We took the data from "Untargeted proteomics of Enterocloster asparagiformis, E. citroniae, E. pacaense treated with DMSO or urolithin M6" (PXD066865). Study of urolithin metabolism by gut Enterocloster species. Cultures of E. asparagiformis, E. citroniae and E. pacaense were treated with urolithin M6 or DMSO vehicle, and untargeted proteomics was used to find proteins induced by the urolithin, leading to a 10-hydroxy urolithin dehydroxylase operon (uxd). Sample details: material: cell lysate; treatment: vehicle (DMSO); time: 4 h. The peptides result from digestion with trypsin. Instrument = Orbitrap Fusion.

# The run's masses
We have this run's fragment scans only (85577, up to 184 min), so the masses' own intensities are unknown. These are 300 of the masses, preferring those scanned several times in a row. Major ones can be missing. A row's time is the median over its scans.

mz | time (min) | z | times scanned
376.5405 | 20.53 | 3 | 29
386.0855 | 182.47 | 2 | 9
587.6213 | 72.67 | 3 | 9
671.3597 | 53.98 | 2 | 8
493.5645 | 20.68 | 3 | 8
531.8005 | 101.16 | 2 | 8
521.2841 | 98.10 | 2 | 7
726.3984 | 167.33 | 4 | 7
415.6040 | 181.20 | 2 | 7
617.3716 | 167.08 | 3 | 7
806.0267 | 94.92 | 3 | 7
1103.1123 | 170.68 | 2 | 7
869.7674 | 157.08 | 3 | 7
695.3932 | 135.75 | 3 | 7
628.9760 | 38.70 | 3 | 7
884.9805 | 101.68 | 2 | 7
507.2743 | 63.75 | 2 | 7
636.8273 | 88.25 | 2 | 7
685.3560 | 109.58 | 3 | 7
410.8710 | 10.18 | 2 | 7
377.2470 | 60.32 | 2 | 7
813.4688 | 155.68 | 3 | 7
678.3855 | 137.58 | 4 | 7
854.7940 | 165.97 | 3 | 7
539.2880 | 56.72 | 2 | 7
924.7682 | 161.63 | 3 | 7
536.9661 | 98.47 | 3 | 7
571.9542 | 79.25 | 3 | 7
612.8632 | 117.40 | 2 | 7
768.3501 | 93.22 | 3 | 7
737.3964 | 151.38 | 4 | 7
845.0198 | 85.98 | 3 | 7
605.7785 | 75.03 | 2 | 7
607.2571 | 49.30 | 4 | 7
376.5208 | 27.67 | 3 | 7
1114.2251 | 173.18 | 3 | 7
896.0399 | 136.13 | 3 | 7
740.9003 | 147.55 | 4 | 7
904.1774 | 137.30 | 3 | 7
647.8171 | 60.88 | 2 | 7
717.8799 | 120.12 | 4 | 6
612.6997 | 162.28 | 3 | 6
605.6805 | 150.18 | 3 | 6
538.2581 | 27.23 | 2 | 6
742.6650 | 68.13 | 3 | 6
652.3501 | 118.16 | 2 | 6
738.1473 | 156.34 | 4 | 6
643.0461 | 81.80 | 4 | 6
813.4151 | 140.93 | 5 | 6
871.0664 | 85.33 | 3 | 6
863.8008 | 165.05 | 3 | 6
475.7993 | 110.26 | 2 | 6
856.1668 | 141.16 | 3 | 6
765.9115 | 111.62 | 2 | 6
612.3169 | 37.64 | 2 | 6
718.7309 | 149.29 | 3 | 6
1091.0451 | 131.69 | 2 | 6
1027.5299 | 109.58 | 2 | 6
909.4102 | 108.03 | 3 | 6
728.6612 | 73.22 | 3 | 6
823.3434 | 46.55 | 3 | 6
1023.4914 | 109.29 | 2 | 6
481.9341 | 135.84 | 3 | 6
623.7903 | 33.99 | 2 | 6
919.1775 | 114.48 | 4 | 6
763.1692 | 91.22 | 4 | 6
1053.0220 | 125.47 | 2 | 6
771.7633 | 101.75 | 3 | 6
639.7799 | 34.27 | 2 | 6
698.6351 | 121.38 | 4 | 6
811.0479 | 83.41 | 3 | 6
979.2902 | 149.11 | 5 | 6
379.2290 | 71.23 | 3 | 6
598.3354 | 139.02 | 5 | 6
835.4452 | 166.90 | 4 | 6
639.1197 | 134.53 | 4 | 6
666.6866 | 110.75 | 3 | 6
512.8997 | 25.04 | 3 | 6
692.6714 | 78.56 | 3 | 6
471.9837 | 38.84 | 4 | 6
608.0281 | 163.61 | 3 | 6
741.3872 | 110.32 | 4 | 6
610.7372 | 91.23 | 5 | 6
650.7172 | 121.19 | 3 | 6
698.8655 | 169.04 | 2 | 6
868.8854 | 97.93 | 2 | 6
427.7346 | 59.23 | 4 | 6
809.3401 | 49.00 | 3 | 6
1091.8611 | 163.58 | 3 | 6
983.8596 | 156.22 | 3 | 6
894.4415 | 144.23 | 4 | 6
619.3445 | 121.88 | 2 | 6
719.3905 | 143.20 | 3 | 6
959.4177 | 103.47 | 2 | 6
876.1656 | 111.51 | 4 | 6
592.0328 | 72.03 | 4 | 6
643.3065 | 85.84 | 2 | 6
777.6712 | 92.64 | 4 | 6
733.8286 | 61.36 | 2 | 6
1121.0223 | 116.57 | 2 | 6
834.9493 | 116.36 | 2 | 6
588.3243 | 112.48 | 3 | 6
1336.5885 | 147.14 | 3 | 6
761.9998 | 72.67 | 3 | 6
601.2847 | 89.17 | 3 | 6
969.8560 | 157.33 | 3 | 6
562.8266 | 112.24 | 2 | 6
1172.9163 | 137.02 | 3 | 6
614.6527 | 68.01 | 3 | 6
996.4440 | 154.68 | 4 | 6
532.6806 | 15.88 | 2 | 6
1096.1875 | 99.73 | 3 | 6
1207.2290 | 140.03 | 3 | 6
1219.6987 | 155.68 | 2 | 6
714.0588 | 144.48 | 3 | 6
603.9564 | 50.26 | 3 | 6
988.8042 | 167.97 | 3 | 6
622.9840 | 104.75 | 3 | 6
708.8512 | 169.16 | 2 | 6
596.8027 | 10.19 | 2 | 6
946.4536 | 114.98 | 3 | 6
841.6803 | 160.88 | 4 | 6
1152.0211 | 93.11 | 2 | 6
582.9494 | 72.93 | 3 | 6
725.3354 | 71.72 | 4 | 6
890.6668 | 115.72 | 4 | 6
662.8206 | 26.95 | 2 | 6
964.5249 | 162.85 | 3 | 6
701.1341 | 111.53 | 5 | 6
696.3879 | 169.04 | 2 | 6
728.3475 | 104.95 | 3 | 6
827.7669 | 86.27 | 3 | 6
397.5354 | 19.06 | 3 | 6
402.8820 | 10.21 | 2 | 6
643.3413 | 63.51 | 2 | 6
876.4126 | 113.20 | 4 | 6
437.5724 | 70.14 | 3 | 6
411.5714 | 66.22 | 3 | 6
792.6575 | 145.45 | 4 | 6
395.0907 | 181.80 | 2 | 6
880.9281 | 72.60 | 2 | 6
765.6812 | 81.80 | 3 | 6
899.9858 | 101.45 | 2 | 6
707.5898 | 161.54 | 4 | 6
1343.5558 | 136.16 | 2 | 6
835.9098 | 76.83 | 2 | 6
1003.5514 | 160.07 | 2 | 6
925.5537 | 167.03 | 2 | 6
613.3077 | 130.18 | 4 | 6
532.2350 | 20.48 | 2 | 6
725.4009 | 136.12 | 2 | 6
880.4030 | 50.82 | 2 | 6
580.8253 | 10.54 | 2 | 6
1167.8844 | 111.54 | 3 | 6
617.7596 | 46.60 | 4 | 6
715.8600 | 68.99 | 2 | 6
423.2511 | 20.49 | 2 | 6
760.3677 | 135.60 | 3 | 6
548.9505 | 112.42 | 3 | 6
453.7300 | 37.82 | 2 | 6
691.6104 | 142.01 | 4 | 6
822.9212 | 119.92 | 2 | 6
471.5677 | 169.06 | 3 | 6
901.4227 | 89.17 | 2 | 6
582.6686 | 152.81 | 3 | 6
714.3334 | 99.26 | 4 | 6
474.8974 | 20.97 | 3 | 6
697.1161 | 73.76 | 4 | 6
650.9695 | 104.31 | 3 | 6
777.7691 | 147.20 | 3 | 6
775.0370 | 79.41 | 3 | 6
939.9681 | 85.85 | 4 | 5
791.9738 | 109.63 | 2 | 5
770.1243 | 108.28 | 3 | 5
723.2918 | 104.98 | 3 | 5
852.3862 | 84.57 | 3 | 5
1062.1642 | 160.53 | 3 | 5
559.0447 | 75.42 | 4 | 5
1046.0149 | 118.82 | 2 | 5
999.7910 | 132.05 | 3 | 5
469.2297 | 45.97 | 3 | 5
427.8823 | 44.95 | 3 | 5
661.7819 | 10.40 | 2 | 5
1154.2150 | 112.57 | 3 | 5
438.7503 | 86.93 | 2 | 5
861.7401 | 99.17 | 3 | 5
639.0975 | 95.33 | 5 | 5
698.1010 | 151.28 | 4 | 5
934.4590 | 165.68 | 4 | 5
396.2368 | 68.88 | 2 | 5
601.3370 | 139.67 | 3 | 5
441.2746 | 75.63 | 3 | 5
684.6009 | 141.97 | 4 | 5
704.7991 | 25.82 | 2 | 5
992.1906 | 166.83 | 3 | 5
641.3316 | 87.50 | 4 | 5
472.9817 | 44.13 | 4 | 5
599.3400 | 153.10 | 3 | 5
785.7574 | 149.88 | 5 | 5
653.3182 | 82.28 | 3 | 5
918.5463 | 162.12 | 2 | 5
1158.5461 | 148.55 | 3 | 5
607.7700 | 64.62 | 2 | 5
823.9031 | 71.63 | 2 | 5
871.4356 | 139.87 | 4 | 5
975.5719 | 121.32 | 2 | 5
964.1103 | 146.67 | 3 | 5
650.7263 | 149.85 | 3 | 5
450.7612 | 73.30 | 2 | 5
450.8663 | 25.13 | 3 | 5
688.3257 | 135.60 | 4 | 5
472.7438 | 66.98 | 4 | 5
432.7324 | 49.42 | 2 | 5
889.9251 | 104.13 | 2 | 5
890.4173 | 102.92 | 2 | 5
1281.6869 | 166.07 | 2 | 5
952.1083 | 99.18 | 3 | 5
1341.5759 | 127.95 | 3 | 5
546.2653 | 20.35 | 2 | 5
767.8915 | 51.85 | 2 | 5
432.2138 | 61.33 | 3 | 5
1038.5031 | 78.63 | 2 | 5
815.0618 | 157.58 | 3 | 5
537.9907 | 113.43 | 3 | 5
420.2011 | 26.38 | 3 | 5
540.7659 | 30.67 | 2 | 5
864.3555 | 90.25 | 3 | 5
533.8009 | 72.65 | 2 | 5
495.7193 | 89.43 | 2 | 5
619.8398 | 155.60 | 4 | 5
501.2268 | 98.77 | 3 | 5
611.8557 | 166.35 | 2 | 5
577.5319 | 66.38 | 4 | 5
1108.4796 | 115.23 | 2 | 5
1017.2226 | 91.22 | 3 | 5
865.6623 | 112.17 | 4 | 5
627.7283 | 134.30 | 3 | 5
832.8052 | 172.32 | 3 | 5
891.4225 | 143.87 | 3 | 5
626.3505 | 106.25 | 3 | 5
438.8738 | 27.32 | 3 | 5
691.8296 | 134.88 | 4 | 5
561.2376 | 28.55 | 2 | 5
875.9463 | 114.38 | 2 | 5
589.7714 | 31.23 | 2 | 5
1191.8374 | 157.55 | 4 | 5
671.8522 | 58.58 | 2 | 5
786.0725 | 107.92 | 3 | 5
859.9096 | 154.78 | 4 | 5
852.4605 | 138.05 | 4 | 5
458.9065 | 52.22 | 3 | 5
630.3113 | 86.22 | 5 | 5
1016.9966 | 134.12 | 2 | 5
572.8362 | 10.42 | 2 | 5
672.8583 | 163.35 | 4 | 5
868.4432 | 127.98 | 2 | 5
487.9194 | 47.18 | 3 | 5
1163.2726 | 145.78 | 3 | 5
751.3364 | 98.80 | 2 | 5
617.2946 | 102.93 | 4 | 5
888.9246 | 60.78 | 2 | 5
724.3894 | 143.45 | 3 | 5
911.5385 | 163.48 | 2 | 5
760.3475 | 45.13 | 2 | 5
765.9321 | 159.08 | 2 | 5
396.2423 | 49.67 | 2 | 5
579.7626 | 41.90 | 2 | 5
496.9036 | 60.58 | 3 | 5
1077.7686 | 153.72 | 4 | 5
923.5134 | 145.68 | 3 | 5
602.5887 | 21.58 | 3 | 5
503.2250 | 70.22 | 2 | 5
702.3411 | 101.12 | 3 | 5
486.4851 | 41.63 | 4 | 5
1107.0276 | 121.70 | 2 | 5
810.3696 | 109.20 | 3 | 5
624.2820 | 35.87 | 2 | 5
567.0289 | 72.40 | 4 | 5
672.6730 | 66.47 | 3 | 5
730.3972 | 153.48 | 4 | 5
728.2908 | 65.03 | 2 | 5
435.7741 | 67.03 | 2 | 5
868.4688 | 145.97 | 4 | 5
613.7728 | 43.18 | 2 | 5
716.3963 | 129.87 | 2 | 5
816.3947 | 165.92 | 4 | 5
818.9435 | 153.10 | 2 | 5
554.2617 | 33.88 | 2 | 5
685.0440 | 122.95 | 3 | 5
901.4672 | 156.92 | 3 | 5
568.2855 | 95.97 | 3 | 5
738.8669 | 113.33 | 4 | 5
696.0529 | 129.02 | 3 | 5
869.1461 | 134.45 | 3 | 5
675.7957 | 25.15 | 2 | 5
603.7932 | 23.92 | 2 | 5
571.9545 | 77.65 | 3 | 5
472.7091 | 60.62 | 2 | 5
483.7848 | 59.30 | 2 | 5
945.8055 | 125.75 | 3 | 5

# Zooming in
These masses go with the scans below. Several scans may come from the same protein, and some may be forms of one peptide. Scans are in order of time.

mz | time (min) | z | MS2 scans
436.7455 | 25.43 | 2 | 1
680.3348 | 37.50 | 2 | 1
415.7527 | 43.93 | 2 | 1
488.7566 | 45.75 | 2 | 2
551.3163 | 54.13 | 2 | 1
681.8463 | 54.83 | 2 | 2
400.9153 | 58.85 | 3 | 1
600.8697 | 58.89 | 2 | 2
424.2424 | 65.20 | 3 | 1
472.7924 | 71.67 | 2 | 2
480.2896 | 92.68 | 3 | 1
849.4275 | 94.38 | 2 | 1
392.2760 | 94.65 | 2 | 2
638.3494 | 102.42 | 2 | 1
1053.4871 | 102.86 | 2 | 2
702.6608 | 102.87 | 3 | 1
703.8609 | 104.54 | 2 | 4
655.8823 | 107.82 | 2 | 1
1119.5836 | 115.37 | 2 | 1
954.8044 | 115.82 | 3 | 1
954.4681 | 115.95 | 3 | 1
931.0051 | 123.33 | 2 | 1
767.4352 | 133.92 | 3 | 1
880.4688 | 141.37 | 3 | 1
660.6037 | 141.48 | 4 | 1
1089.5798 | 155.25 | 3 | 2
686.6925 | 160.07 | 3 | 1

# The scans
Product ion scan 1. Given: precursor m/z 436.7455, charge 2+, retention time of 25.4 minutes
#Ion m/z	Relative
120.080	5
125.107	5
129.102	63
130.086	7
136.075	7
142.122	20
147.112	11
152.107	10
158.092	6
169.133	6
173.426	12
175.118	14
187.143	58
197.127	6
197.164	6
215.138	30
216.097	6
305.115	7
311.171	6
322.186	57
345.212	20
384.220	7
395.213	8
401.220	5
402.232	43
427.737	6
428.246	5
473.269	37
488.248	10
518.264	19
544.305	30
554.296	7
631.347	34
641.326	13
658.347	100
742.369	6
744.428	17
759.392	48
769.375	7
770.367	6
Candidate sequences:
#1 LTNAAGPTK (99%)
Protein: 4Fe-4S binding domain protein (CLOSTASPAR_01226, C0CW72, [Clostridium] asparagiforme)
Assignments:
* 147.112 = y1 +K
* 345.212 = y3 +PT
* 402.232 = y4 +G
* 473.269 = y5 +A
* 544.305 = y6 +A
* 658.347 = y7 +N
* 759.392 = y8 +T
* 215.138 = b2 +LT
* 129.102 = y1-18
* 130.086 = y1-17
* 384.220 = y4-18
* 641.326 = y7-17
* 742.369 = y8-17
* 197.127 = b2-18
* 311.171 = b3-18
* 187.143 = a2
* 427.737 = prec-18^2
* 216.097 = int TN

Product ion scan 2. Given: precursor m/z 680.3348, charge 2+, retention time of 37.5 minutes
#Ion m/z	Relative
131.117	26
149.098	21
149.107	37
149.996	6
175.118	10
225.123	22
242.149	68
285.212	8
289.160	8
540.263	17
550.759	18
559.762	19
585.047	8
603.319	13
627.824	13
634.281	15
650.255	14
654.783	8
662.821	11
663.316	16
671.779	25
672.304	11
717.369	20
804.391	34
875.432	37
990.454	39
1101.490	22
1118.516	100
Candidate sequences:
#1 LQQDASNNSLNR (99%)
Protein: Type I-C CRISPR-associated protein Cas8c/Csd1 (cas8c, A0ABV1D804, Enterocloster hominis)
Assignments:
* 175.118 = y1 +R
* 289.160 = y2 +N
* 603.319 = y5 +NSL
* 717.369 = y6 +N
* 804.391 = y7 +S
* 875.432 = y8 +A
* 990.454 = y9 +D
* 1118.516 = y10 +Q
* 559.762 = y10^2
* 242.149 = b2 +LQ
* 1101.490 = y10-17
* 550.759 = y10-18^2
* 225.123 = b2-17

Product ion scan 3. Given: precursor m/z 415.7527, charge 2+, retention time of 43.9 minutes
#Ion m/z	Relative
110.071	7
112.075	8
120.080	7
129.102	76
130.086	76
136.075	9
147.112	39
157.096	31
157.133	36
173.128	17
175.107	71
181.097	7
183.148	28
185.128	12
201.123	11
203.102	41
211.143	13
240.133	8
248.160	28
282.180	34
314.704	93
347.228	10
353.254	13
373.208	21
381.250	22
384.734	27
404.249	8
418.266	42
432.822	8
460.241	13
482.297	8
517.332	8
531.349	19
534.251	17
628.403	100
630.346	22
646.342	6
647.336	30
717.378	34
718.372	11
Candidate sequences:
#1 TTPIAVTK (99%)
Protein: Prophage protein (ABID13_004458, A0ABV2G3D1, Enterocloster citroniae)
Assignments:
* 147.112 = y1 +K
* 248.160 = y2 +T
* 347.228 = y3 +V
* 418.266 = y4 +A
* 531.349 = y5 +I
* 628.403 = y6 +P
* 314.704 = y6^2
* 203.102 = b2 +TT
* 129.102 = y1-18
* 130.086 = y1-17
* 201.123 = y4-17^2
* 175.107 = a2
* 157.133 = int IA-28
* 183.148 = int PI-28
* 185.128 = int IA
* 211.143 = int PI
* 282.180 = int PIA
* 381.250 = int PIAV
* 482.297 = int PIAVT

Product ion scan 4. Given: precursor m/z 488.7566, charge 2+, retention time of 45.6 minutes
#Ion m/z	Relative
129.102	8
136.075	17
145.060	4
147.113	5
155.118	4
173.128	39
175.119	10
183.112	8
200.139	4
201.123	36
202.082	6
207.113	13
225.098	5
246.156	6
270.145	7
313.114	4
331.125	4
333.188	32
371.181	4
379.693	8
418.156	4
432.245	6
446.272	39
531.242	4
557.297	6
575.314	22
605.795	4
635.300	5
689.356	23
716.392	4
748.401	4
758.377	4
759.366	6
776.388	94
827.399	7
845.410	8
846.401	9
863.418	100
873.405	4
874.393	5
Candidate sequences:
#1 ISSNELSAR (99%)
Protein: Redox-sensing transcriptional repressor Rex (rex, A0A3E2VFI0, Enterocloster citroniae)
Assignments:
* 175.119 = y1 +R
* 246.156 = y2 +A
* 333.188 = y3 +S
* 446.272 = y4 +L
* 575.314 = y5 +E
* 689.356 = y6 +N
* 776.388 = y7 +S
* 863.418 = y8 +S
* 201.123 = b2 +IS
* 531.242 = b5 +SNE
* 557.297 = y5-18
* 758.377 = y7-18
* 759.366 = y7-17
* 379.693 = y7-18^2
* 845.410 = y8-18
* 846.401 = y8-17
* 183.112 = b2-18
* 270.145 = b3-18
* 173.128 = a2
* 202.082 = int SN
* 313.114 = int SNE-18
* 331.125 = int SNE
* 418.156 = int SSNE

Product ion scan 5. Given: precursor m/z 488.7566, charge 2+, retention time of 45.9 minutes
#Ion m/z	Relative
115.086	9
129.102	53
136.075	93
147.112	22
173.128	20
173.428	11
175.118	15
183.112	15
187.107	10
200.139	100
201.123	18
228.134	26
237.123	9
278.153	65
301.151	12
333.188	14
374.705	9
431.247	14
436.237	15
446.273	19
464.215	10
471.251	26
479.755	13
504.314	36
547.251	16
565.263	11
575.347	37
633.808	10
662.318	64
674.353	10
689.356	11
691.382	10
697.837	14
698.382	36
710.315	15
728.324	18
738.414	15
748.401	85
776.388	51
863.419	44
The same precursor as scan 4 and at about the same time. Shared peaks include that scan's b2, y1, y3, y4, y6, y7 and y8.
Candidate sequences:
#1 ISSNELSAR (99%)
Protein: Redox-sensing transcriptional repressor Rex (rex, A0A3E2VFI0, Enterocloster citroniae)
Assignments:
* 175.118 = y1 +R
* 333.188 = y3 +SA
* 446.273 = y4 +L
* 689.356 = y6 +NE
* 776.388 = y7 +S
* 863.419 = y8 +S
* 201.123 = b2 +IS
* 183.112 = b2-18
* 173.128 = a2
* 479.755 = prec-18^2

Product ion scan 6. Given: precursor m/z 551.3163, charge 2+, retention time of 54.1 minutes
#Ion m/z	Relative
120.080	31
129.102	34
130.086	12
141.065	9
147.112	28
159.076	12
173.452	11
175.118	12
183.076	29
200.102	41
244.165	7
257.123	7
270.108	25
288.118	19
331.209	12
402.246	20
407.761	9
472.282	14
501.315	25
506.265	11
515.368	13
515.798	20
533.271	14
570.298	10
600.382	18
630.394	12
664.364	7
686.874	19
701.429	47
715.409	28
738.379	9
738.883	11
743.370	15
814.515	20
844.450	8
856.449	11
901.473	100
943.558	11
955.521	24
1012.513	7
Candidate sequences:
#1 ASEIADRLVK (99%)
Protein: Redox-sensing transcriptional repressor Rex (rex, A0A3E2VFI0, Enterocloster citroniae)
Assignments:
* 147.112 = y1 +K
* 515.368 = y4 +RLV
* 630.394 = y5 +D
* 701.429 = y6 +A
* 814.515 = y7 +I
* 407.761 = y7^2
* 943.558 = y8 +E
* 472.282 = y8^2
* 515.798 = y9^2 +S
* 159.076 = b2 +AS
* 288.118 = b3 +E
* 743.370 = b7
* 856.449 = b8 +L
* 955.521 = b9 +V
* 129.102 = y1-18
* 130.086 = y1-17
* 141.065 = b2-18
* 270.108 = b3-18

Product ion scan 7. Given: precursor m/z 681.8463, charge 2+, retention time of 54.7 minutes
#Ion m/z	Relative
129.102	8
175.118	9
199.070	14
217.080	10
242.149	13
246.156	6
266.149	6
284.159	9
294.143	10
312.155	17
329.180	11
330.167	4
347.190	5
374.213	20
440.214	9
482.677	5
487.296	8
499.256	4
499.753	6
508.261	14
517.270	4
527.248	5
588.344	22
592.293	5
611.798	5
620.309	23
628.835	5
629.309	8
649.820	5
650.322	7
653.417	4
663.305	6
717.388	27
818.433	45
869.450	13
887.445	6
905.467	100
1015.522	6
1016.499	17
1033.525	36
Candidate sequences:
#1 ESIQSTETIQAR (75%)
Assignments:
* 175.118 = y1 +R
* 246.156 = y2 +A
* 374.213 = y3 +Q
* 487.296 = y4 +I
* 588.344 = y5 +T
* 717.388 = y6 +E
* 818.433 = y7 +T
* 905.467 = y8 +S
* 1033.525 = y9 +Q
* 517.270 = y9^2
* 217.080 = b2 +ES
* 330.167 = b3 +I
* 887.445 = y8-18
* 1015.522 = y9-18
* 1016.499 = y9-17
* 508.261 = y9-18^2
* 199.070 = b2-18
* 312.155 = b3-18
* 440.214 = b4-18
* 527.248 = b5-18
* 242.149 = int IQ
* 329.180 = int SIQ

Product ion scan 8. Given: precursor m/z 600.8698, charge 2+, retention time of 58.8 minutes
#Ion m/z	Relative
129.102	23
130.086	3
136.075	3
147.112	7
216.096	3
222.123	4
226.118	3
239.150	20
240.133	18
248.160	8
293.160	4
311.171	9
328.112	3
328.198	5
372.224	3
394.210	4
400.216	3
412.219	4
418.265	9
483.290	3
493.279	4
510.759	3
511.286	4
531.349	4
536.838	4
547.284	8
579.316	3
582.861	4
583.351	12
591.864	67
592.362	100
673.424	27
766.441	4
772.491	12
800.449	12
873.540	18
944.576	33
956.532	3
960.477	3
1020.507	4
Candidate sequences:
#1 QKATVAALGLTK (99%)
Protein: Large ribosomal subunit protein uL30 (rpmD, A0A3E2V8G7, Enterocloster citroniae)
Assignments:
* 147.112 = y1 +K
* 248.160 = y2 +T
* 418.265 = y4 +GL
* 531.349 = y5 +L
* 673.424 = y7 +AA
* 772.491 = y8 +V
* 873.540 = y9 +T
* 944.576 = y10 +A
* 536.838 = y11^2 +K
* 328.198 = b3 +QKA
* 129.102 = y1-18
* 130.086 = y1-17
* 239.150 = b2-18
* 240.133 = b2-17
* 311.171 = b3-17
* 412.219 = b4-17
* 511.286 = b5-17
* 766.441 = b8-17
* 591.864 = prec-18^2

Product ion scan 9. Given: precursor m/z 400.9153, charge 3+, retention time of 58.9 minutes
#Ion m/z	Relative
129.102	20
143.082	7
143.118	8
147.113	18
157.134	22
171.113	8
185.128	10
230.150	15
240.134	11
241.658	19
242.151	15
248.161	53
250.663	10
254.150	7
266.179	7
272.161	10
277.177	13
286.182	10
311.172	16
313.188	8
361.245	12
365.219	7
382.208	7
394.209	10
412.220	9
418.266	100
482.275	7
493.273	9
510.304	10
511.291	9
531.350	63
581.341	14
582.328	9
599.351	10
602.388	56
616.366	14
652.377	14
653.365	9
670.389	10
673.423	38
The same neutral mass as scan 8, in a different charge state and at about the same time. The peaks in common include scan 8's y1, y2, y4, y5 and y7.
Candidate sequences:
#1 QKATVAALGLTK (99%)
Protein: Large ribosomal subunit protein uL30 (rpmD, A0A3E2V8G7, Enterocloster citroniae)
Assignments:
* 147.113 = y1 +K
* 248.161 = y2 +T
* 361.245 = y3 +L
* 418.266 = y4 +G
* 531.350 = y5 +L
* 266.179 = y5^2
* 602.388 = y6 +A
* 673.423 = y7 +A
* 599.351 = b6
* 670.389 = b7 +A
* 129.102 = y1-18
* 230.150 = y2-18
* 240.134 = b2-17
* 311.172 = b3-17
* 412.220 = b4-17
* 510.304 = b5-18
* 511.291 = b5-17
* 581.341 = b6-18
* 582.328 = b6-17
* 652.377 = b7-18
* 653.365 = b7-17
* 143.082 = int AA
* 143.118 = int VA-28
* 157.134 = int AL-28
* 171.113 = int VA
* 185.128 = int AL
* 242.151 = int VAA
* 254.150 = int ATV-18
* 272.161 = int ATV
* 313.188 = int AALG

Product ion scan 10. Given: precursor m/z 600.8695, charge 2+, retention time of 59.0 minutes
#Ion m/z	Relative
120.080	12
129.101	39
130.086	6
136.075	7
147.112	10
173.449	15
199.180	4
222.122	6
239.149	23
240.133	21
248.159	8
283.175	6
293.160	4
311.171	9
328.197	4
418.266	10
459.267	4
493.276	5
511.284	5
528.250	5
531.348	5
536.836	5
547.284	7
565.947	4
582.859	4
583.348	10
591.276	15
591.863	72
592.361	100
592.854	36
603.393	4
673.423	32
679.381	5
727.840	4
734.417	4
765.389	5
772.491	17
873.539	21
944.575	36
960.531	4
Same neutral mass as scan 9, in a different charge state and at about the same time. The peaks in common include scan 9's y1, y2, y4, y5 and y7.
Candidate sequences:
#1 QKATVAALGLTK (99%)
Protein: Large ribosomal subunit protein uL30 (rpmD, A0A3E2V8G7, Enterocloster citroniae)
Assignments:
* 147.112 = y1 +K
* 248.159 = y2 +T
* 418.266 = y4 +GL
* 531.348 = y5 +L
* 673.423 = y7 +AA
* 772.491 = y8 +V
* 873.539 = y9 +T
* 944.575 = y10 +A
* 536.836 = y11^2 +K
* 328.197 = b3 +QKA
* 129.101 = y1-18
* 130.086 = y1-17
* 239.149 = b2-18
* 240.133 = b2-17
* 311.171 = b3-17
* 511.284 = b5-17
* 591.863 = prec-18^2
* 592.361 = prec-17^2

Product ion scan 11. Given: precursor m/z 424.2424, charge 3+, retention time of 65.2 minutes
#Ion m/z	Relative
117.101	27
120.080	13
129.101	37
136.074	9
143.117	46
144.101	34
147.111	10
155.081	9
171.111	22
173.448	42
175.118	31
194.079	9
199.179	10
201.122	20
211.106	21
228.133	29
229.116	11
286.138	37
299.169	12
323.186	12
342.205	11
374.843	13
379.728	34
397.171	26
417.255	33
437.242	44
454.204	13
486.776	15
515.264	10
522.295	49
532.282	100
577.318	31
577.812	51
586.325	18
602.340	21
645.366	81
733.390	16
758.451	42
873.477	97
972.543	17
Candidate sequences:
#1 VQAVDLIDNKR (99%)
Protein: 4Fe-4S binding domain protein (CLOSTASPAR_01226, C0CW72, [Clostridium] asparagiforme)
Assignments:
* 175.118 = y1 +R
* 417.255 = y3 +NK
* 532.282 = y4 +D
* 645.366 = y5 +I
* 323.186 = y5^2
* 758.451 = y6 +L
* 379.728 = y6^2
* 873.477 = y7 +D
* 437.242 = y7^2
* 972.543 = y8 +V
* 486.776 = y8^2
* 522.295 = y9^2 +A
* 586.325 = y10^2 +Q
* 228.133 = b2 +VQ
* 299.169 = b3 +A
* 577.318 = y10-18^2
* 577.812 = y10-17^2
* 211.106 = b2-17
* 143.117 = int AV-28
* 171.111 = int AV
* 201.122 = int DL-28
* 229.116 = int DL
* 286.138 = int AVD

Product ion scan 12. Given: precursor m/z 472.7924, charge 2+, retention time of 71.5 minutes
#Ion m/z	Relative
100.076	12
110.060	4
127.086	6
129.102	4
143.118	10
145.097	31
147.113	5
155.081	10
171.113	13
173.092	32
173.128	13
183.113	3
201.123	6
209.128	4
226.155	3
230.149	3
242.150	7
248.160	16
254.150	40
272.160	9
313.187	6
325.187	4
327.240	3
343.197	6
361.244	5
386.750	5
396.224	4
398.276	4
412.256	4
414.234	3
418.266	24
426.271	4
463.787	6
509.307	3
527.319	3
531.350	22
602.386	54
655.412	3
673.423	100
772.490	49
Against scan 9, the neutral mass is about 256.15 Da lighter. The peaks in common include scan 9's y1, y2, y3, y4, y5, y6 and y7. Shifted by that mass: scan 9's b6 to 343.197 (b4 here), b7 to 414.234 (b5 here).
Candidate sequences:
#1 ATVAALGLTK (99%)
Protein: Large ribosomal subunit protein uL30 (rpmD, A0A3E2V8G7, Enterocloster citroniae)
Assignments:
* 147.113 = y1 +K
* 248.160 = y2 +T
* 361.244 = y3 +L
* 418.266 = y4 +G
* 531.350 = y5 +L
* 602.386 = y6 +A
* 673.423 = y7 +A
* 772.490 = y8 +V
* 386.750 = y8^2
* 173.092 = b2 +AT
* 272.160 = b3 +V
* 343.197 = b4 +A
* 414.234 = b5 +A
* 527.319 = b6 +L
* 129.102 = y1-18
* 230.149 = y2-18
* 655.412 = y7-18
* 155.081 = b2-18
* 254.150 = b3-18
* 325.187 = b4-18
* 396.224 = b5-18
* 509.307 = b6-18
* 145.097 = a2
* 463.787 = prec-18^2
* 143.118 = int VA-28
* 171.113 = int VA
* 173.128 = int TV-28
* 183.113 = int TV-18
* 201.123 = int TV
* 242.150 = int VAA
* 313.187 = int AALG

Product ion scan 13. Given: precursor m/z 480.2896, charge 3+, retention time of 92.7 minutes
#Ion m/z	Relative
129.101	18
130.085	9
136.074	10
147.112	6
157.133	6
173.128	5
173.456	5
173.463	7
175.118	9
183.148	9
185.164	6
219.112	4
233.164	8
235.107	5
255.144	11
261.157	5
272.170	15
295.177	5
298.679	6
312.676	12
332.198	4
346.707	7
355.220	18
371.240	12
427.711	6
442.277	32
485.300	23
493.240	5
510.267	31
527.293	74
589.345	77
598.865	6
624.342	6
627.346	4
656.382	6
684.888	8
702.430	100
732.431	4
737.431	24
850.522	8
Candidate sequences:
#1 KIGNNPIIFAVPR (70%)
#2 KIGNNPLIFAVPR (30%)
The sequence fits with Ile and with Leu.
Protein: 3-dehydro-L-gulonate 2-dehydrogenase (ABID13_004068, A0ABV2G298, Enterocloster citroniae)
Assignments under the best match:
* 175.118 = y1 +R
* 272.170 = y2 +P
* 371.240 = y3 +V
* 442.277 = y4 +A
* 589.345 = y5 +F
* 295.177 = y5^2
* 702.430 = y6 +I
* 527.293 = b5
* 624.342 = b6 +P
* 312.676 = b6^2
* 737.431 = b7 +I
* 850.522 = b8 +I
* 255.144 = y2-17
* 510.267 = b5-17
* 219.112 = int FA
* 233.164 = int IF-28
* 261.157 = int IF
* 332.198 = int IFA

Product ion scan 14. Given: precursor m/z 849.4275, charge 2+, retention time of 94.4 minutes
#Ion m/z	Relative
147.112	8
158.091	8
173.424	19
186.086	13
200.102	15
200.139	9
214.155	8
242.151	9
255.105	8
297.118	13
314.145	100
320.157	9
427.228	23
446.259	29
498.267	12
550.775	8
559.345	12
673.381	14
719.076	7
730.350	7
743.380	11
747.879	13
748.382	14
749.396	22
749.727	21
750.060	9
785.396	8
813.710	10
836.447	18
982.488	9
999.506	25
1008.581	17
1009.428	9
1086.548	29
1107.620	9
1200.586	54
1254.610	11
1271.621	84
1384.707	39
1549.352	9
Candidate sequences:
#1 NAQIANSYYNLGLEK (99%)
Protein: Tetratricopeptide repeat protein (CLOSTASPAR_06823, C0DC16, [Clostridium] asparagiforme)
Assignments:
* 147.112 = y1 +K
* 446.259 = y4 +GLE
* 559.345 = y5 +L
* 673.381 = y6 +N
* 836.447 = y7 +Y
* 999.506 = y8 +Y
* 1086.548 = y9 +S
* 1200.586 = y10 +N
* 1271.621 = y11 +A
* 1384.707 = y12 +I
* 186.086 = b2 +NA
* 314.145 = b3 +Q
* 427.228 = b4 +I
* 498.267 = b5 +A
* 982.488 = y8-17
* 747.879 = y13-18^2
* 297.118 = b3-17
* 158.091 = a2
* 200.102 = int AQ
* 214.155 = int QI-28
* 242.151 = int QI
* 748.382 = y13-18^2+i

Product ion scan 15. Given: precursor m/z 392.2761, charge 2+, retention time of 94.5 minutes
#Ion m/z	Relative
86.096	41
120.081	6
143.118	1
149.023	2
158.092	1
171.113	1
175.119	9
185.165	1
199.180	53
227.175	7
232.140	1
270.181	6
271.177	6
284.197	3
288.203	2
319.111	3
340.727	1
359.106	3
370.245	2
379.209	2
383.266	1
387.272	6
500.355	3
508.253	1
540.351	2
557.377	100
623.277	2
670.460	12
Candidate sequences:
#1 LIGLVIR (99%)
Protein: Redox-sensing transcriptional repressor Rex (rex, A0A3E2VFI0, Enterocloster citroniae)
Assignments:
* 175.119 = y1 +R
* 288.203 = y2 +I
* 387.272 = y3 +V
* 500.355 = y4 +L
* 557.377 = y5 +G
* 670.460 = y6 +I
* 227.175 = b2 +LI
* 284.197 = b3 +G
* 158.092 = y1-17
* 271.177 = y2-17
* 370.245 = y3-17
* 540.351 = y5-17
* 199.180 = a2
* 143.118 = int IG-28
* 171.113 = int IG
* 270.181 = int GLV
* 383.266 = int IGLV
* 86.096 = Imm-L/I

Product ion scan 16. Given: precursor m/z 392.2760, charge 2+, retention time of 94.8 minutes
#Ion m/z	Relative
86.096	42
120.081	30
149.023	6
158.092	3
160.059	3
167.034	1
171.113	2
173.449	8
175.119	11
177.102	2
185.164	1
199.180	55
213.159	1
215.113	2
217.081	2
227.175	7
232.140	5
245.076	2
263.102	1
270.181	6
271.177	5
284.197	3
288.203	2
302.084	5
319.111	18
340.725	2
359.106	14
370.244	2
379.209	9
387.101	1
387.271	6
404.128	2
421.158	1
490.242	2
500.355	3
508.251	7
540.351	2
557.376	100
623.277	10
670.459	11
The same precursor as scan 15 and at about the same time. Shared peaks include scan 15's b2, b3, y1, y2, y3, y4, y5 and y6.
Candidate sequences:
#1 LIGLVIR (99%)
Protein: Redox-sensing transcriptional repressor Rex (rex, A0A3E2VFI0, Enterocloster citroniae)
Assignments:
* 175.119 = y1 +R
* 288.203 = y2 +I
* 387.271 = y3 +V
* 500.355 = y4 +L
* 557.376 = y5 +G
* 670.459 = y6 +I
* 227.175 = b2 +LI
* 284.197 = b3 +G
* 158.092 = y1-17
* 271.177 = y2-17
* 370.244 = y3-17
* 540.351 = y5-17
* 199.180 = a2
* 171.113 = int IG
* 185.164 = int LV-28
* 213.159 = int LV
* 270.181 = int GLV
* 86.096 = Imm-L/I

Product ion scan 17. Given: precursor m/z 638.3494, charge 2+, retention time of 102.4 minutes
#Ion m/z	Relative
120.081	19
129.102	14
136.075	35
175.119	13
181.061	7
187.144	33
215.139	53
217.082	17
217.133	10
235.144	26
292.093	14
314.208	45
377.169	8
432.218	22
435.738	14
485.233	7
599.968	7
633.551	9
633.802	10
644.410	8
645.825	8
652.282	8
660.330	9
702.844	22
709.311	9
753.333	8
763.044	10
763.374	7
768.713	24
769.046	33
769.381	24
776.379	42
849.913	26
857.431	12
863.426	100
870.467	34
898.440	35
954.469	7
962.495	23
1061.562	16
Candidate sequences:
#1 TLVVPEIDAYR (90%)
Protein: Prophage protein (ABID13_004458, A0ABV2G3D1, Enterocloster citroniae)
Assignments:
* 175.119 = y1 +R
* 863.426 = y7
* 432.218 = y7^2
* 962.495 = y8 +V
* 1061.562 = y9 +V
* 215.139 = b2 +TL
* 314.208 = b3 +V
* 187.144 = a2
* 136.075 = Imm-Y

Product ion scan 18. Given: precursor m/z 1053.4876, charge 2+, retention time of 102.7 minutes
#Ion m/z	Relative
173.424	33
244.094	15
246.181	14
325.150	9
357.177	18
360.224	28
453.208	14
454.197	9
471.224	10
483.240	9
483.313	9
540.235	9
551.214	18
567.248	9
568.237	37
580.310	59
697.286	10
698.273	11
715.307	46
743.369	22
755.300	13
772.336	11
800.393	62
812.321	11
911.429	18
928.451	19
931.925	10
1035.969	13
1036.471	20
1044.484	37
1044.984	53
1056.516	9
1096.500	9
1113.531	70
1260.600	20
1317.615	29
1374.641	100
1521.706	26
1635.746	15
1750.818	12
Candidate sequences:
#1 QDLNNFGGFGQQGYGYNVK (99%)
Protein: Redox-sensing transcriptional repressor Rex (rex, A0A3E2VFI0, Enterocloster citroniae)
Assignments:
* 246.181 = y2 +VK
* 360.224 = y3 +N
* 580.310 = y5 +GY
* 743.369 = y6 +Y
* 800.393 = y7 +G
* 928.451 = y8 +Q
* 1056.516 = y9 +Q
* 1113.531 = y10 +G
* 1260.600 = y11 +F
* 1317.615 = y12 +G
* 1374.641 = y13 +G
* 1521.706 = y14 +F
* 1635.746 = y15 +N
* 244.094 = b2 +QD
* 357.177 = b3 +L
* 471.224 = b4 +N
* 911.429 = y8-17
* 1096.500 = y10-17
* 453.208 = b4-18
* 454.197 = b4-17
* 567.248 = b5-18
* 568.237 = b5-17
* 715.307 = b6-17
* 1044.484 = prec-18^2
* 1044.984 = prec-17^2

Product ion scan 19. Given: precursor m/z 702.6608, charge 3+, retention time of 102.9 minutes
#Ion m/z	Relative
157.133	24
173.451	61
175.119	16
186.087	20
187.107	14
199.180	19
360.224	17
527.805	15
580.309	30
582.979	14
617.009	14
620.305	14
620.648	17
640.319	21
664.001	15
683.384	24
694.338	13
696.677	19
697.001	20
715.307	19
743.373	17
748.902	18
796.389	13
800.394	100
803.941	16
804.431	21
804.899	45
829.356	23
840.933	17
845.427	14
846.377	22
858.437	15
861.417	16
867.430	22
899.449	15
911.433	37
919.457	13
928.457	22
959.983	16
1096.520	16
The same neutral mass as scan 18, at another charge and at about the same time. Recurring here: that scan's y3, y5, y6, y7 and y8.
Candidate sequences:
#1 QDLNNFGGFGQQGYGYNVK (90%)
Protein: Redox-sensing transcriptional repressor Rex (rex, A0A3E2VFI0, Enterocloster citroniae)
Assignments:
* 360.224 = y3 +NVK
* 580.309 = y5 +GY
* 743.373 = y6 +Y
* 800.394 = y7 +G
* 928.457 = y8 +Q
* 846.377 = b8
* 911.433 = y8-17
* 715.307 = b6-17

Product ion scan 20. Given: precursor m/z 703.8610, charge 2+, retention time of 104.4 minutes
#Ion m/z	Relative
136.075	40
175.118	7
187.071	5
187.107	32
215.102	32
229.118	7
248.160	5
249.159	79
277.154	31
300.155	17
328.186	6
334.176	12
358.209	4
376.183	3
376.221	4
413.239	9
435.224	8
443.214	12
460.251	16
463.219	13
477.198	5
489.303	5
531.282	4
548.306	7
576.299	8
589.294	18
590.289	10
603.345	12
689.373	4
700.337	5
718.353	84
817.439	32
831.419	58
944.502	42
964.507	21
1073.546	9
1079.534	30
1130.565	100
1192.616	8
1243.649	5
Candidate sequences:
#1 YLGELIEEGVER (99%)
Protein: Redox-sensing transcriptional repressor Rex (rex, A0A3E2VFI0, Enterocloster citroniae)
Assignments:
* 175.118 = y1 +R
* 460.251 = y4 +GVE
* 589.294 = y5 +E
* 831.419 = y7 +IE
* 944.502 = y8 +L
* 1073.546 = y9 +E
* 1130.565 = y10 +G
* 1243.649 = y11 +L
* 277.154 = b2 +YL
* 334.176 = b3 +G
* 463.219 = b4 +E
* 576.299 = b5 +L
* 249.159 = a2
* 435.224 = a4
* 548.306 = a5
* 187.071 = int GE
* 229.118 = int VE
* 300.155 = int LGE
* 413.239 = int LGEL
* 136.075 = Imm-Y

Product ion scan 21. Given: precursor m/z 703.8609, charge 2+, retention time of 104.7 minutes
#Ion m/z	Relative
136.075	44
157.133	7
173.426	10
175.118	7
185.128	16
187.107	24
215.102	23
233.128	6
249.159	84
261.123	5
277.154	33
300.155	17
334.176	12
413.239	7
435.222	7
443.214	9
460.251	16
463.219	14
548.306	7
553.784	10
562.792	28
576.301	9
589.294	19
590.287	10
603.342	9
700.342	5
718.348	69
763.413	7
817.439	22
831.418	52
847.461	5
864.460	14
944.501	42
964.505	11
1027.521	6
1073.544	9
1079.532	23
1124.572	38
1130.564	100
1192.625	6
The same precursor as scan 20 and at about the same time. The peaks in common include that scan's b5, y1, y4, y5, y7, y8, y9 and y10.
Candidate sequences:
#1 YLGELIEEGVER (99%)
Protein: Redox-sensing transcriptional repressor Rex (rex, A0A3E2VFI0, Enterocloster citroniae)
Assignments:
* 175.118 = y1 +R
* 460.251 = y4 +GVE
* 589.294 = y5 +E
* 831.418 = y7 +IE
* 944.501 = y8 +L
* 1073.544 = y9 +E
* 1130.564 = y10 +G
* 277.154 = b2 +YL
* 334.176 = b3 +G
* 463.219 = b4 +E
* 576.301 = b5 +L
* 249.159 = a2
* 435.222 = a4
* 548.306 = a5
* 300.155 = int LGE
* 413.239 = int LGEL
* 136.075 = Imm-Y
Looks chimeric with: IAVPYTGMIVSTR/2 at m/z 704.39, with b2 185.128, y7 763.413, y8 864.460, y9 1027.521, y10 1124.572

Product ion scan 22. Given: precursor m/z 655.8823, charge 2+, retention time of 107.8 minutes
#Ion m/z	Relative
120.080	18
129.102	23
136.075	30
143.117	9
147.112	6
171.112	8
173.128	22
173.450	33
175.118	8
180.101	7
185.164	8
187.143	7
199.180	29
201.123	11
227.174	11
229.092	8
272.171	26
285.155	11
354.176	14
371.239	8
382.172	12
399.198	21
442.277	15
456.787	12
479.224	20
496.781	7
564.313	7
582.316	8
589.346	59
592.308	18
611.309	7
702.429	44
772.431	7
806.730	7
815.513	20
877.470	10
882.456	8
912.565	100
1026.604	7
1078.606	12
Candidate sequences:
#1 IGNNPIIFAVPR (70%)
#2 IGNNPLIFAVPR (30%)
The sequence fits with Ile and with Leu.
Protein: 3-dehydro-L-gulonate 2-dehydrogenase (ABID13_004068, A0ABV2G298, Enterocloster citroniae)
Assignments under the best match:
* 175.118 = y1 +R
* 272.171 = y2 +P
* 371.239 = y3 +V
* 442.277 = y4 +A
* 589.346 = y5 +F
* 702.429 = y6 +I
* 815.513 = y7 +I
* 912.565 = y8 +P
* 456.787 = y8^2
* 1026.604 = y9 +N
* 171.112 = b2 +IG
* 285.155 = b3 +N
* 399.198 = b4 +N
* 382.172 = b4-17
* 479.224 = b5-17
* 592.308 = b6-17
* 143.117 = a2
* 199.180 = int II-28
* 227.174 = int II
* 229.092 = int NN
* 120.080 = Imm-F

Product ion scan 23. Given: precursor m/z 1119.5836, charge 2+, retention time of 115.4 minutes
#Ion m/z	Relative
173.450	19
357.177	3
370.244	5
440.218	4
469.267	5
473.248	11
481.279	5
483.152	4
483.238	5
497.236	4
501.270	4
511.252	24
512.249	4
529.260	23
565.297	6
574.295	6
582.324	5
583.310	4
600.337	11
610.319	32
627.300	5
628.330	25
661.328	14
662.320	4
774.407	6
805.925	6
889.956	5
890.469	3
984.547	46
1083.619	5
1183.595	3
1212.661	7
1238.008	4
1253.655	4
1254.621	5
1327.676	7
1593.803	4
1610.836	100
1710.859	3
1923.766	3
Candidate sequences:
#1 GGIETAVPSVDEVPIISTPSNR (99%)
Protein: Prophage protein (ABID13_004458, A0ABV2G3D1, Enterocloster citroniae)
Assignments:
* 473.248 = y4
* 574.295 = y5 +T
* 661.328 = y6 +S
* 774.407 = y7 +I
* 984.547 = y9 +PI
* 1083.619 = y10 +V
* 1212.661 = y11 +E
* 1327.676 = y12 +D
* 1610.836 = y15 +PSV
* 805.925 = y15^2
* 357.177 = b4
* 529.260 = b6 +TA
* 628.330 = b7 +V
* 1254.621 = b13
* 1593.803 = y15-17
* 440.218 = b5-18
* 511.252 = b6-18
* 610.319 = b7-18
* 501.270 = a6
* 600.337 = a7
* 627.300 = int PSVDEV

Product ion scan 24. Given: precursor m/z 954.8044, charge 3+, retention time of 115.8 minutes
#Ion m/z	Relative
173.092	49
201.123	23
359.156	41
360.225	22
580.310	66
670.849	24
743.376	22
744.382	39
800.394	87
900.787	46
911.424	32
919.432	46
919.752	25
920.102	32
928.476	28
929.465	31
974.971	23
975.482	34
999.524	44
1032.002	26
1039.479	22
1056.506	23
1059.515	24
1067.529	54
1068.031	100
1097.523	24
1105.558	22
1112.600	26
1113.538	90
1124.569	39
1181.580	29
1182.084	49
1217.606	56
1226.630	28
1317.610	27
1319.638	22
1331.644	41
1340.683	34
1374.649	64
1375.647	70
Candidate sequences:
#1 VTASQIRQDLNNFGGFGQQGYGYNVK isolated at M+1 (99%)
Protein: Redox-sensing transcriptional repressor Rex (rex, A0A3E2VFI0, Enterocloster citroniae)
Assignments:
* 360.225 = y3 +NVK
* 580.310 = y5 +GY
* 743.376 = y6 +Y
* 800.394 = y7 +G
* 1056.506 = y9 +QQ
* 1113.538 = y10 +G
* 1317.610 = y12 +GF
* 1374.649 = y13 +G
* 201.123 = b2 +VT
* 999.524 = b9
* 1112.600 = b10 +L
* 1226.630 = b11 +N
* 1340.683 = b12 +N
* 670.849 = b12^2
* 744.382 = b13^2 +F
* 911.424 = y8-17
* 1039.479 = y9-17
* 173.092 = int TA
* 1375.647 = y13+i

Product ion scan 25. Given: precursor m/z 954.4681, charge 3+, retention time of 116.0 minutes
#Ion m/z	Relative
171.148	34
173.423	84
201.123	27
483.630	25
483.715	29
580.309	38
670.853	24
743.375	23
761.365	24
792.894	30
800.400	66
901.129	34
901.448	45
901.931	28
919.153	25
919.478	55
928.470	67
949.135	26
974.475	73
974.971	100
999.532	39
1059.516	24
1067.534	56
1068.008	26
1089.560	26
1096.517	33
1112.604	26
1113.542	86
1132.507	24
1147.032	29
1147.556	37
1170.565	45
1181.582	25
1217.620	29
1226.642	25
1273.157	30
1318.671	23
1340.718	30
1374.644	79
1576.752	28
Against scan 18, this peptide measures about 755.42 Da heavier. The peaks in common include that scan's y5, y6, y7, y8, y10 and y13. Shifted by that mass: scan 18's b2 to 999.532 (b9 here), b3 to 1112.604 (b10 here), b4 to 1226.642 (b11 here).
Candidate sequences:
#1 VTASQIRQDLNNFGGFGQQGYGYNVK (90%)
Protein: Redox-sensing transcriptional repressor Rex (rex, A0A3E2VFI0, Enterocloster citroniae)
Assignments:
* 580.309 = y5
* 743.375 = y6 +Y
* 800.400 = y7 +G
* 928.470 = y8 +Q
* 1113.542 = y10 +GQ
* 1374.644 = y13 +GGF
* 761.365 = y14^2 +F
* 201.123 = b2 +VT
* 999.532 = b9
* 1112.604 = b10 +L
* 1226.642 = b11 +N
* 1340.718 = b12 +N
* 670.853 = b12^2
* 1096.517 = y10-17
* 792.894 = b15-17^2

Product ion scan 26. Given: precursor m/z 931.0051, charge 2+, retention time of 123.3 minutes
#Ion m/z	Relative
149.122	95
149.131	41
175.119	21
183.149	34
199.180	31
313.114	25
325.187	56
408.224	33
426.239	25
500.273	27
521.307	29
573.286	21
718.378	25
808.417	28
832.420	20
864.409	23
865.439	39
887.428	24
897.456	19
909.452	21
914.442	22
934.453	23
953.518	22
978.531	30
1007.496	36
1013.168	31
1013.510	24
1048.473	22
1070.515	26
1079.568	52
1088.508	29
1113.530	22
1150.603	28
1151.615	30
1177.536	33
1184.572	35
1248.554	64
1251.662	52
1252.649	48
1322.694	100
Candidate sequences:
#1 PINTLATATLFQNTLDK (99%)
Protein: Prophage protein (ABID13_004458, A0ABV2G3D1, Enterocloster citroniae)
Assignments:
* 718.378 = y6
* 865.439 = y7 +F
* 978.531 = y8 +L
* 1079.568 = y9 +T
* 1150.603 = y10 +A
* 1251.662 = y11 +T
* 1322.694 = y12 +A
* 325.187 = b3 +PIN
* 426.239 = b4 +T
* 573.286 = y5-17
* 408.224 = b4-18
* 521.307 = b5-18
* 183.149 = a2
* 1151.615 = y10+i

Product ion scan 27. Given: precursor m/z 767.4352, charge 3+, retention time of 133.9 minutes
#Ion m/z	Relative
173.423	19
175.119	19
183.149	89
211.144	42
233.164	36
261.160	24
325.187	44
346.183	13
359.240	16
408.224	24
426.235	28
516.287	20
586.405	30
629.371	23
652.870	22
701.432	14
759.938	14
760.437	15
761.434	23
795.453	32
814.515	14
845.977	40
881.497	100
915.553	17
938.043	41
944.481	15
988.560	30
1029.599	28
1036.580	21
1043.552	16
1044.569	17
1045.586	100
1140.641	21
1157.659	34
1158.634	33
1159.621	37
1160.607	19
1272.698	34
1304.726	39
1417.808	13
Against scan 26, the neutral mass is about 439.29 Da heavier. Shared peaks include that scan's b3 and b4. Moved by the same mass: scan 26's y6 to 1157.659 (y10 here), y7 to 1304.726 (y11 here), y8 to 1417.808 (y12 here).
Candidate sequences:
#1 PINTLATATLFQNTLDKVAIR (99%)
Protein: Prophage protein (ABID13_004458, A0ABV2G3D1, Enterocloster citroniae)
Assignments:
* 175.119 = y1 +R
* 359.240 = y3 +AI
* 586.405 = y5 +KV
* 701.432 = y6 +D
* 814.515 = y7 +L
* 915.553 = y8 +T
* 1029.599 = y9 +N
* 1157.659 = y10 +Q
* 1304.726 = y11 +F
* 652.870 = y11^2
* 1417.808 = y12 +L
* 759.938 = y13^2 +T
* 795.453 = y14^2 +A
* 845.977 = y15^2 +T
* 881.497 = y16^2 +A
* 938.043 = y17^2 +L
* 988.560 = y18^2 +T
* 1045.586 = y19^2 +N
* 211.144 = b2 +PI
* 325.187 = b3 +N
* 426.235 = b4 +T
* 1140.641 = y10-17
* 1036.580 = y19-18^2
* 408.224 = b4-18
* 183.149 = a2
* 761.434 = prec-18^3
* 233.164 = int LF-28
* 261.160 = int LF
* 760.437 = y13^2+i

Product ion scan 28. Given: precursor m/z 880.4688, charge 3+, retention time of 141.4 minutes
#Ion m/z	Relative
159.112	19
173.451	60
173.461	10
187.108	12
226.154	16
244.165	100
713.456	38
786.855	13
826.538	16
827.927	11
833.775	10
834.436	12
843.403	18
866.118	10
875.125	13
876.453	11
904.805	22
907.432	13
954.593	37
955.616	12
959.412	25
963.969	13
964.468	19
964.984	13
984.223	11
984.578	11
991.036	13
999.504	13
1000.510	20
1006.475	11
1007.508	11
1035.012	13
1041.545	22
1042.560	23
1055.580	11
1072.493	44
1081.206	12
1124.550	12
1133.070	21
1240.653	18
Candidate sequences:
#1 SVDDLEHYIKENEIQIAALTIPK (99%)
Protein: a variant or close relative of Redox-sensing transcriptional repressor Rex (rex, A0A3E2VFI0, Enterocloster citroniae)
Assignments:
* 244.165 = y2 +PK
* 713.456 = y7
* 826.538 = y8 +I
* 954.593 = y9 +Q
* 1055.580 = y18^2
* 187.108 = b2 +SV
* 959.412 = b8
* 1072.493 = b9 +I
* 786.855 = b13^2
* 843.403 = b14^2 +I
* 907.432 = b15^2 +Q
* 963.969 = b16^2 +I
* 999.504 = b17^2 +A
* 1035.012 = b18^2 +A
* 226.154 = y2-18
* 1133.070 = b20-18^2
* 159.112 = a2
* 964.468 = b16^2+i

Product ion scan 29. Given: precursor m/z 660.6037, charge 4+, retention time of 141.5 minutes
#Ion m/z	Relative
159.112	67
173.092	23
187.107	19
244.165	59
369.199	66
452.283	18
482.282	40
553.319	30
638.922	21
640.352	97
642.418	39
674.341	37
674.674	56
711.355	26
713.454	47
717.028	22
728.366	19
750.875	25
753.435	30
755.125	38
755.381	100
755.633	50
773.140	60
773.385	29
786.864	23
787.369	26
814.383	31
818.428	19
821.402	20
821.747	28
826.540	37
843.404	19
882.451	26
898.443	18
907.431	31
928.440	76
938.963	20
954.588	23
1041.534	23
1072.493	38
The same neutral mass as scan 28, in a different charge state and at about the same time. Shared peaks include that scan's b9, b13^2, b14^2, b15^2, y2, y7, y8 and y9.
Candidate sequences:
#1 SVDDLEHYIKENEIQIAALTIPK (90%)
Protein: a variant or close relative of Redox-sensing transcriptional repressor Rex (rex, A0A3E2VFI0, Enterocloster citroniae)
Assignments:
* 244.165 = y2 +PK
* 642.418 = y6
* 713.454 = y7 +A
* 826.540 = y8 +I
* 954.588 = y9 +Q
* 818.428 = y21^3
* 187.107 = b2 +SV
* 1072.493 = b9
* 786.864 = b13^2
* 843.404 = b14^2 +I
* 907.431 = b15^2 +Q
* 159.112 = a2
* 787.369 = b13^2+i

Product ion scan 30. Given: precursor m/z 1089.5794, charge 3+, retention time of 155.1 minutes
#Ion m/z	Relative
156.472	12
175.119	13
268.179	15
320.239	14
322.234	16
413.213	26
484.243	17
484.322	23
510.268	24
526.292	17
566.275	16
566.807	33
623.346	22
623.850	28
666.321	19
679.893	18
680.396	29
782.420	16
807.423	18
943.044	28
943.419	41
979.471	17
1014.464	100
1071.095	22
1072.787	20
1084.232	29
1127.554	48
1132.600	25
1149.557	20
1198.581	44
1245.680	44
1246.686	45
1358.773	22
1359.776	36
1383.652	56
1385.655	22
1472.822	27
Candidate sequences:
#1 ILGIDQQHNLIIIGAGNLGQAIANYTNFER (90%)
Protein: Redox-sensing transcriptional repressor Rex (rex, A0A3E2VFI0, Enterocloster citroniae)
Assignments:
* 175.119 = y1 +R
* 666.321 = y5
* 943.419 = y7 +NY
* 1014.464 = y8 +A
* 1127.554 = y9 +I
* 1198.581 = y10 +A
* 1383.652 = y12 +GQ
* 510.268 = b9^2
* 1132.600 = b10 +L
* 566.807 = b10^2
* 1245.680 = b11 +I
* 623.346 = b11^2
* 1358.773 = b12 +I
* 679.893 = b12^2
* 413.213 = int NLGQ
* 623.850 = b11^2+i
* 680.396 = b12^2+i
* 1246.686 = b11+i

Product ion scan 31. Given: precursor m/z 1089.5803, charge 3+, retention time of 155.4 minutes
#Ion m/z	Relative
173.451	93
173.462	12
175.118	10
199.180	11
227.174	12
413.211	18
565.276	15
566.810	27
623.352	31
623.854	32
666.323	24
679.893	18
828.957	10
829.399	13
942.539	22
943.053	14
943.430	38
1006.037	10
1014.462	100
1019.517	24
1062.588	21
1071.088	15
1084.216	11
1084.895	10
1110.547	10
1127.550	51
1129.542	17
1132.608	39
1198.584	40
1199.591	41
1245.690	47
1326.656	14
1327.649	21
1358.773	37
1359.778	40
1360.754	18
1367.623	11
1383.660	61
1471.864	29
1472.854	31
Same precursor as scan 30 and at about the same time. The peaks in common include that scan's b12^2, y1, y5, y7, y8, y9, y10 and y12.
Candidate sequences:
#1 ILGIDQQHNLIIIGAGNLGQAIANYTNFER (99%)
Protein: Redox-sensing transcriptional repressor Rex (rex, A0A3E2VFI0, Enterocloster citroniae)
Assignments:
* 175.118 = y1 +R
* 565.276 = y4 +NFE
* 666.323 = y5 +T
* 829.399 = y6 +Y
* 943.430 = y7 +N
* 1014.462 = y8 +A
* 1127.550 = y9 +I
* 1198.584 = y10 +A
* 1326.656 = y11 +Q
* 1383.660 = y12 +G
* 227.174 = b2 +IL
* 1019.517 = b9
* 1132.608 = b10 +L
* 566.810 = b10^2
* 1245.690 = b11 +I
* 623.352 = b11^2
* 1358.773 = b12 +I
* 679.893 = b12^2
* 1471.864 = b13 +I
* 942.539 = b18^2
* 199.180 = a2
* 413.211 = int NLGQ
* 623.854 = b11^2+i
* 1199.591 = y10+i
* 1327.649 = y11+i
* 1359.778 = b12+i

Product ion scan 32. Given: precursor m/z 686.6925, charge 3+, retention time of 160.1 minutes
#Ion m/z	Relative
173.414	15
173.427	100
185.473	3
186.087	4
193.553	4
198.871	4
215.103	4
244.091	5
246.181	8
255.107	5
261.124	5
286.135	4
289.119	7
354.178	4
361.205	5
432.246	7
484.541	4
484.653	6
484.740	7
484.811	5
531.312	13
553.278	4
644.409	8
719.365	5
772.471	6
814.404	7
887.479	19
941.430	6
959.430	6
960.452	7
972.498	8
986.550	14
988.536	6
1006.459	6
Candidate sequences:
#1 ANSVELTDEIVDQIVADVK (99%)
Protein: 3-dehydro-L-gulonate 2-dehydrogenase (ABID13_004068, A0ABV2G298, Enterocloster citroniae)
Assignments:
* 246.181 = y2 +VK
* 361.205 = y3 +D
* 432.246 = y4 +A
* 531.312 = y5 +V
* 887.479 = y8 +DQI
* 986.550 = y9 +V
* 186.087 = b2 +AN
* 959.430 = b9
* 255.107 = b3-18
* 354.178 = b4-18
* 941.430 = b9-18

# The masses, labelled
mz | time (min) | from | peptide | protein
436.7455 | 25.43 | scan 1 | LTNAAGPTK | 4Fe-4S binding domain protein (C0CW72)
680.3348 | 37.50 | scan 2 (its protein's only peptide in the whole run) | LQQDASNNSLNR | cas8c (rests on one peptide)
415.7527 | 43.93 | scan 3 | TTPIAVTK | Prophage protein (A0ABV2G3D1)
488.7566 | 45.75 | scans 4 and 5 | ISSNELSAR | rex
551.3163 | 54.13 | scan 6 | ASEIADRLVK | rex
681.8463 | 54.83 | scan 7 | ESIQSTETIQAR (uncertain) | -
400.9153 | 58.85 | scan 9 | QKATVAALGLTK | rpmD
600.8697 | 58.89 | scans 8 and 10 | QKATVAALGLTK | rpmD
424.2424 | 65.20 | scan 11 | VQAVDLIDNKR | 4Fe-4S binding domain protein (C0CW72)
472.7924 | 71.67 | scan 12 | ATVAALGLTK | rpmD
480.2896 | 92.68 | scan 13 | KIGNNPIIFAVPR (I or L uncertain) | 3-dehydro-L-gulonate 2-dehydrogenase (A0ABV2G298)
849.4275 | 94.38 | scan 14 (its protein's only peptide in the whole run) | NAQIANSYYNLGLEK | Tetratricopeptide repeat protein (C0DC16) (rests on one peptide)
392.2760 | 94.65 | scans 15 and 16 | LIGLVIR | rex
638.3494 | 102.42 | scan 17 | TLVVPEIDAYR | Prophage protein (A0ABV2G3D1)
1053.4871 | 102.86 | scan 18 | QDLNNFGGFGQQGYGYNVK | rex
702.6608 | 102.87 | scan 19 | QDLNNFGGFGQQGYGYNVK | rex
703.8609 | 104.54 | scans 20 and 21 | YLGELIEEGVER | rex
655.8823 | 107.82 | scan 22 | IGNNPIIFAVPR (I or L uncertain) | 3-dehydro-L-gulonate 2-dehydrogenase (A0ABV2G298)
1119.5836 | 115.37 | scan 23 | GGIETAVPSVDEVPIISTPSNR | Prophage protein (A0ABV2G3D1)
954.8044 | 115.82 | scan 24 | VTASQIRQDLNNFGGFGQQGYGYNVK isolated at M+1 | rex
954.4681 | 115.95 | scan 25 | VTASQIRQDLNNFGGFGQQGYGYNVK | rex
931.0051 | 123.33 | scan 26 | PINTLATATLFQNTLDK | Prophage protein (A0ABV2G3D1)
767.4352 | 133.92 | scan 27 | PINTLATATLFQNTLDKVAIR | Prophage protein (A0ABV2G3D1)
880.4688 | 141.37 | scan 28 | SVDDLEHYIKENEIQIAALTIPK | a variant or close relative of rex
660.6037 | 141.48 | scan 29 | SVDDLEHYIKENEIQIAALTIPK | a variant or close relative of rex
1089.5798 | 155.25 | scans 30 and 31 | ILGIDQQHNLIIIGAGNLGQAIANYTNFER | rex
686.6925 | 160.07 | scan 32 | ANSVELTDEIVDQIVADVK | 3-dehydro-L-gulonate 2-dehydrogenase (A0ABV2G298)

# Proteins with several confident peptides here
- Scans 1 and 11: 2 peptides of 4Fe-4S binding domain protein (CLOSTASPAR_01226, C0CW72, [Clostridium] asparagiforme). These scans cover residues 343-351 and 455-465 of its 643 residues.
- Scans 3, 17, 23, 26 and 27: 5 peptides of Prophage protein (ABID13_004458, A0ABV2G3D1, Enterocloster citroniae). These scans cover residues 2-22, 111-121, 198-219 and 256-263 of its 313 residues.
- Scans 4, 5, 6, 15, 16, 18, 19, 20, 21, 24, 25, 28, 29, 30 and 31: 8 peptides of Redox-sensing transcriptional repressor Rex (rex, A0A3E2VFI0, Enterocloster citroniae) or of its close relatives.
- Scans 8, 9, 10 and 12: 2 peptides of Large ribosomal subunit protein uL30 (rpmD, A0A3E2V8G7, Enterocloster citroniae). These scans cover residues 20-31 of its 60 residues.
- Scans 13, 22 and 32: 3 peptides of 3-dehydro-L-gulonate 2-dehydrogenase (ABID13_004068, A0ABV2G298, Enterocloster citroniae). These scans cover residues 154-166 and 273-291 of its 334 residues.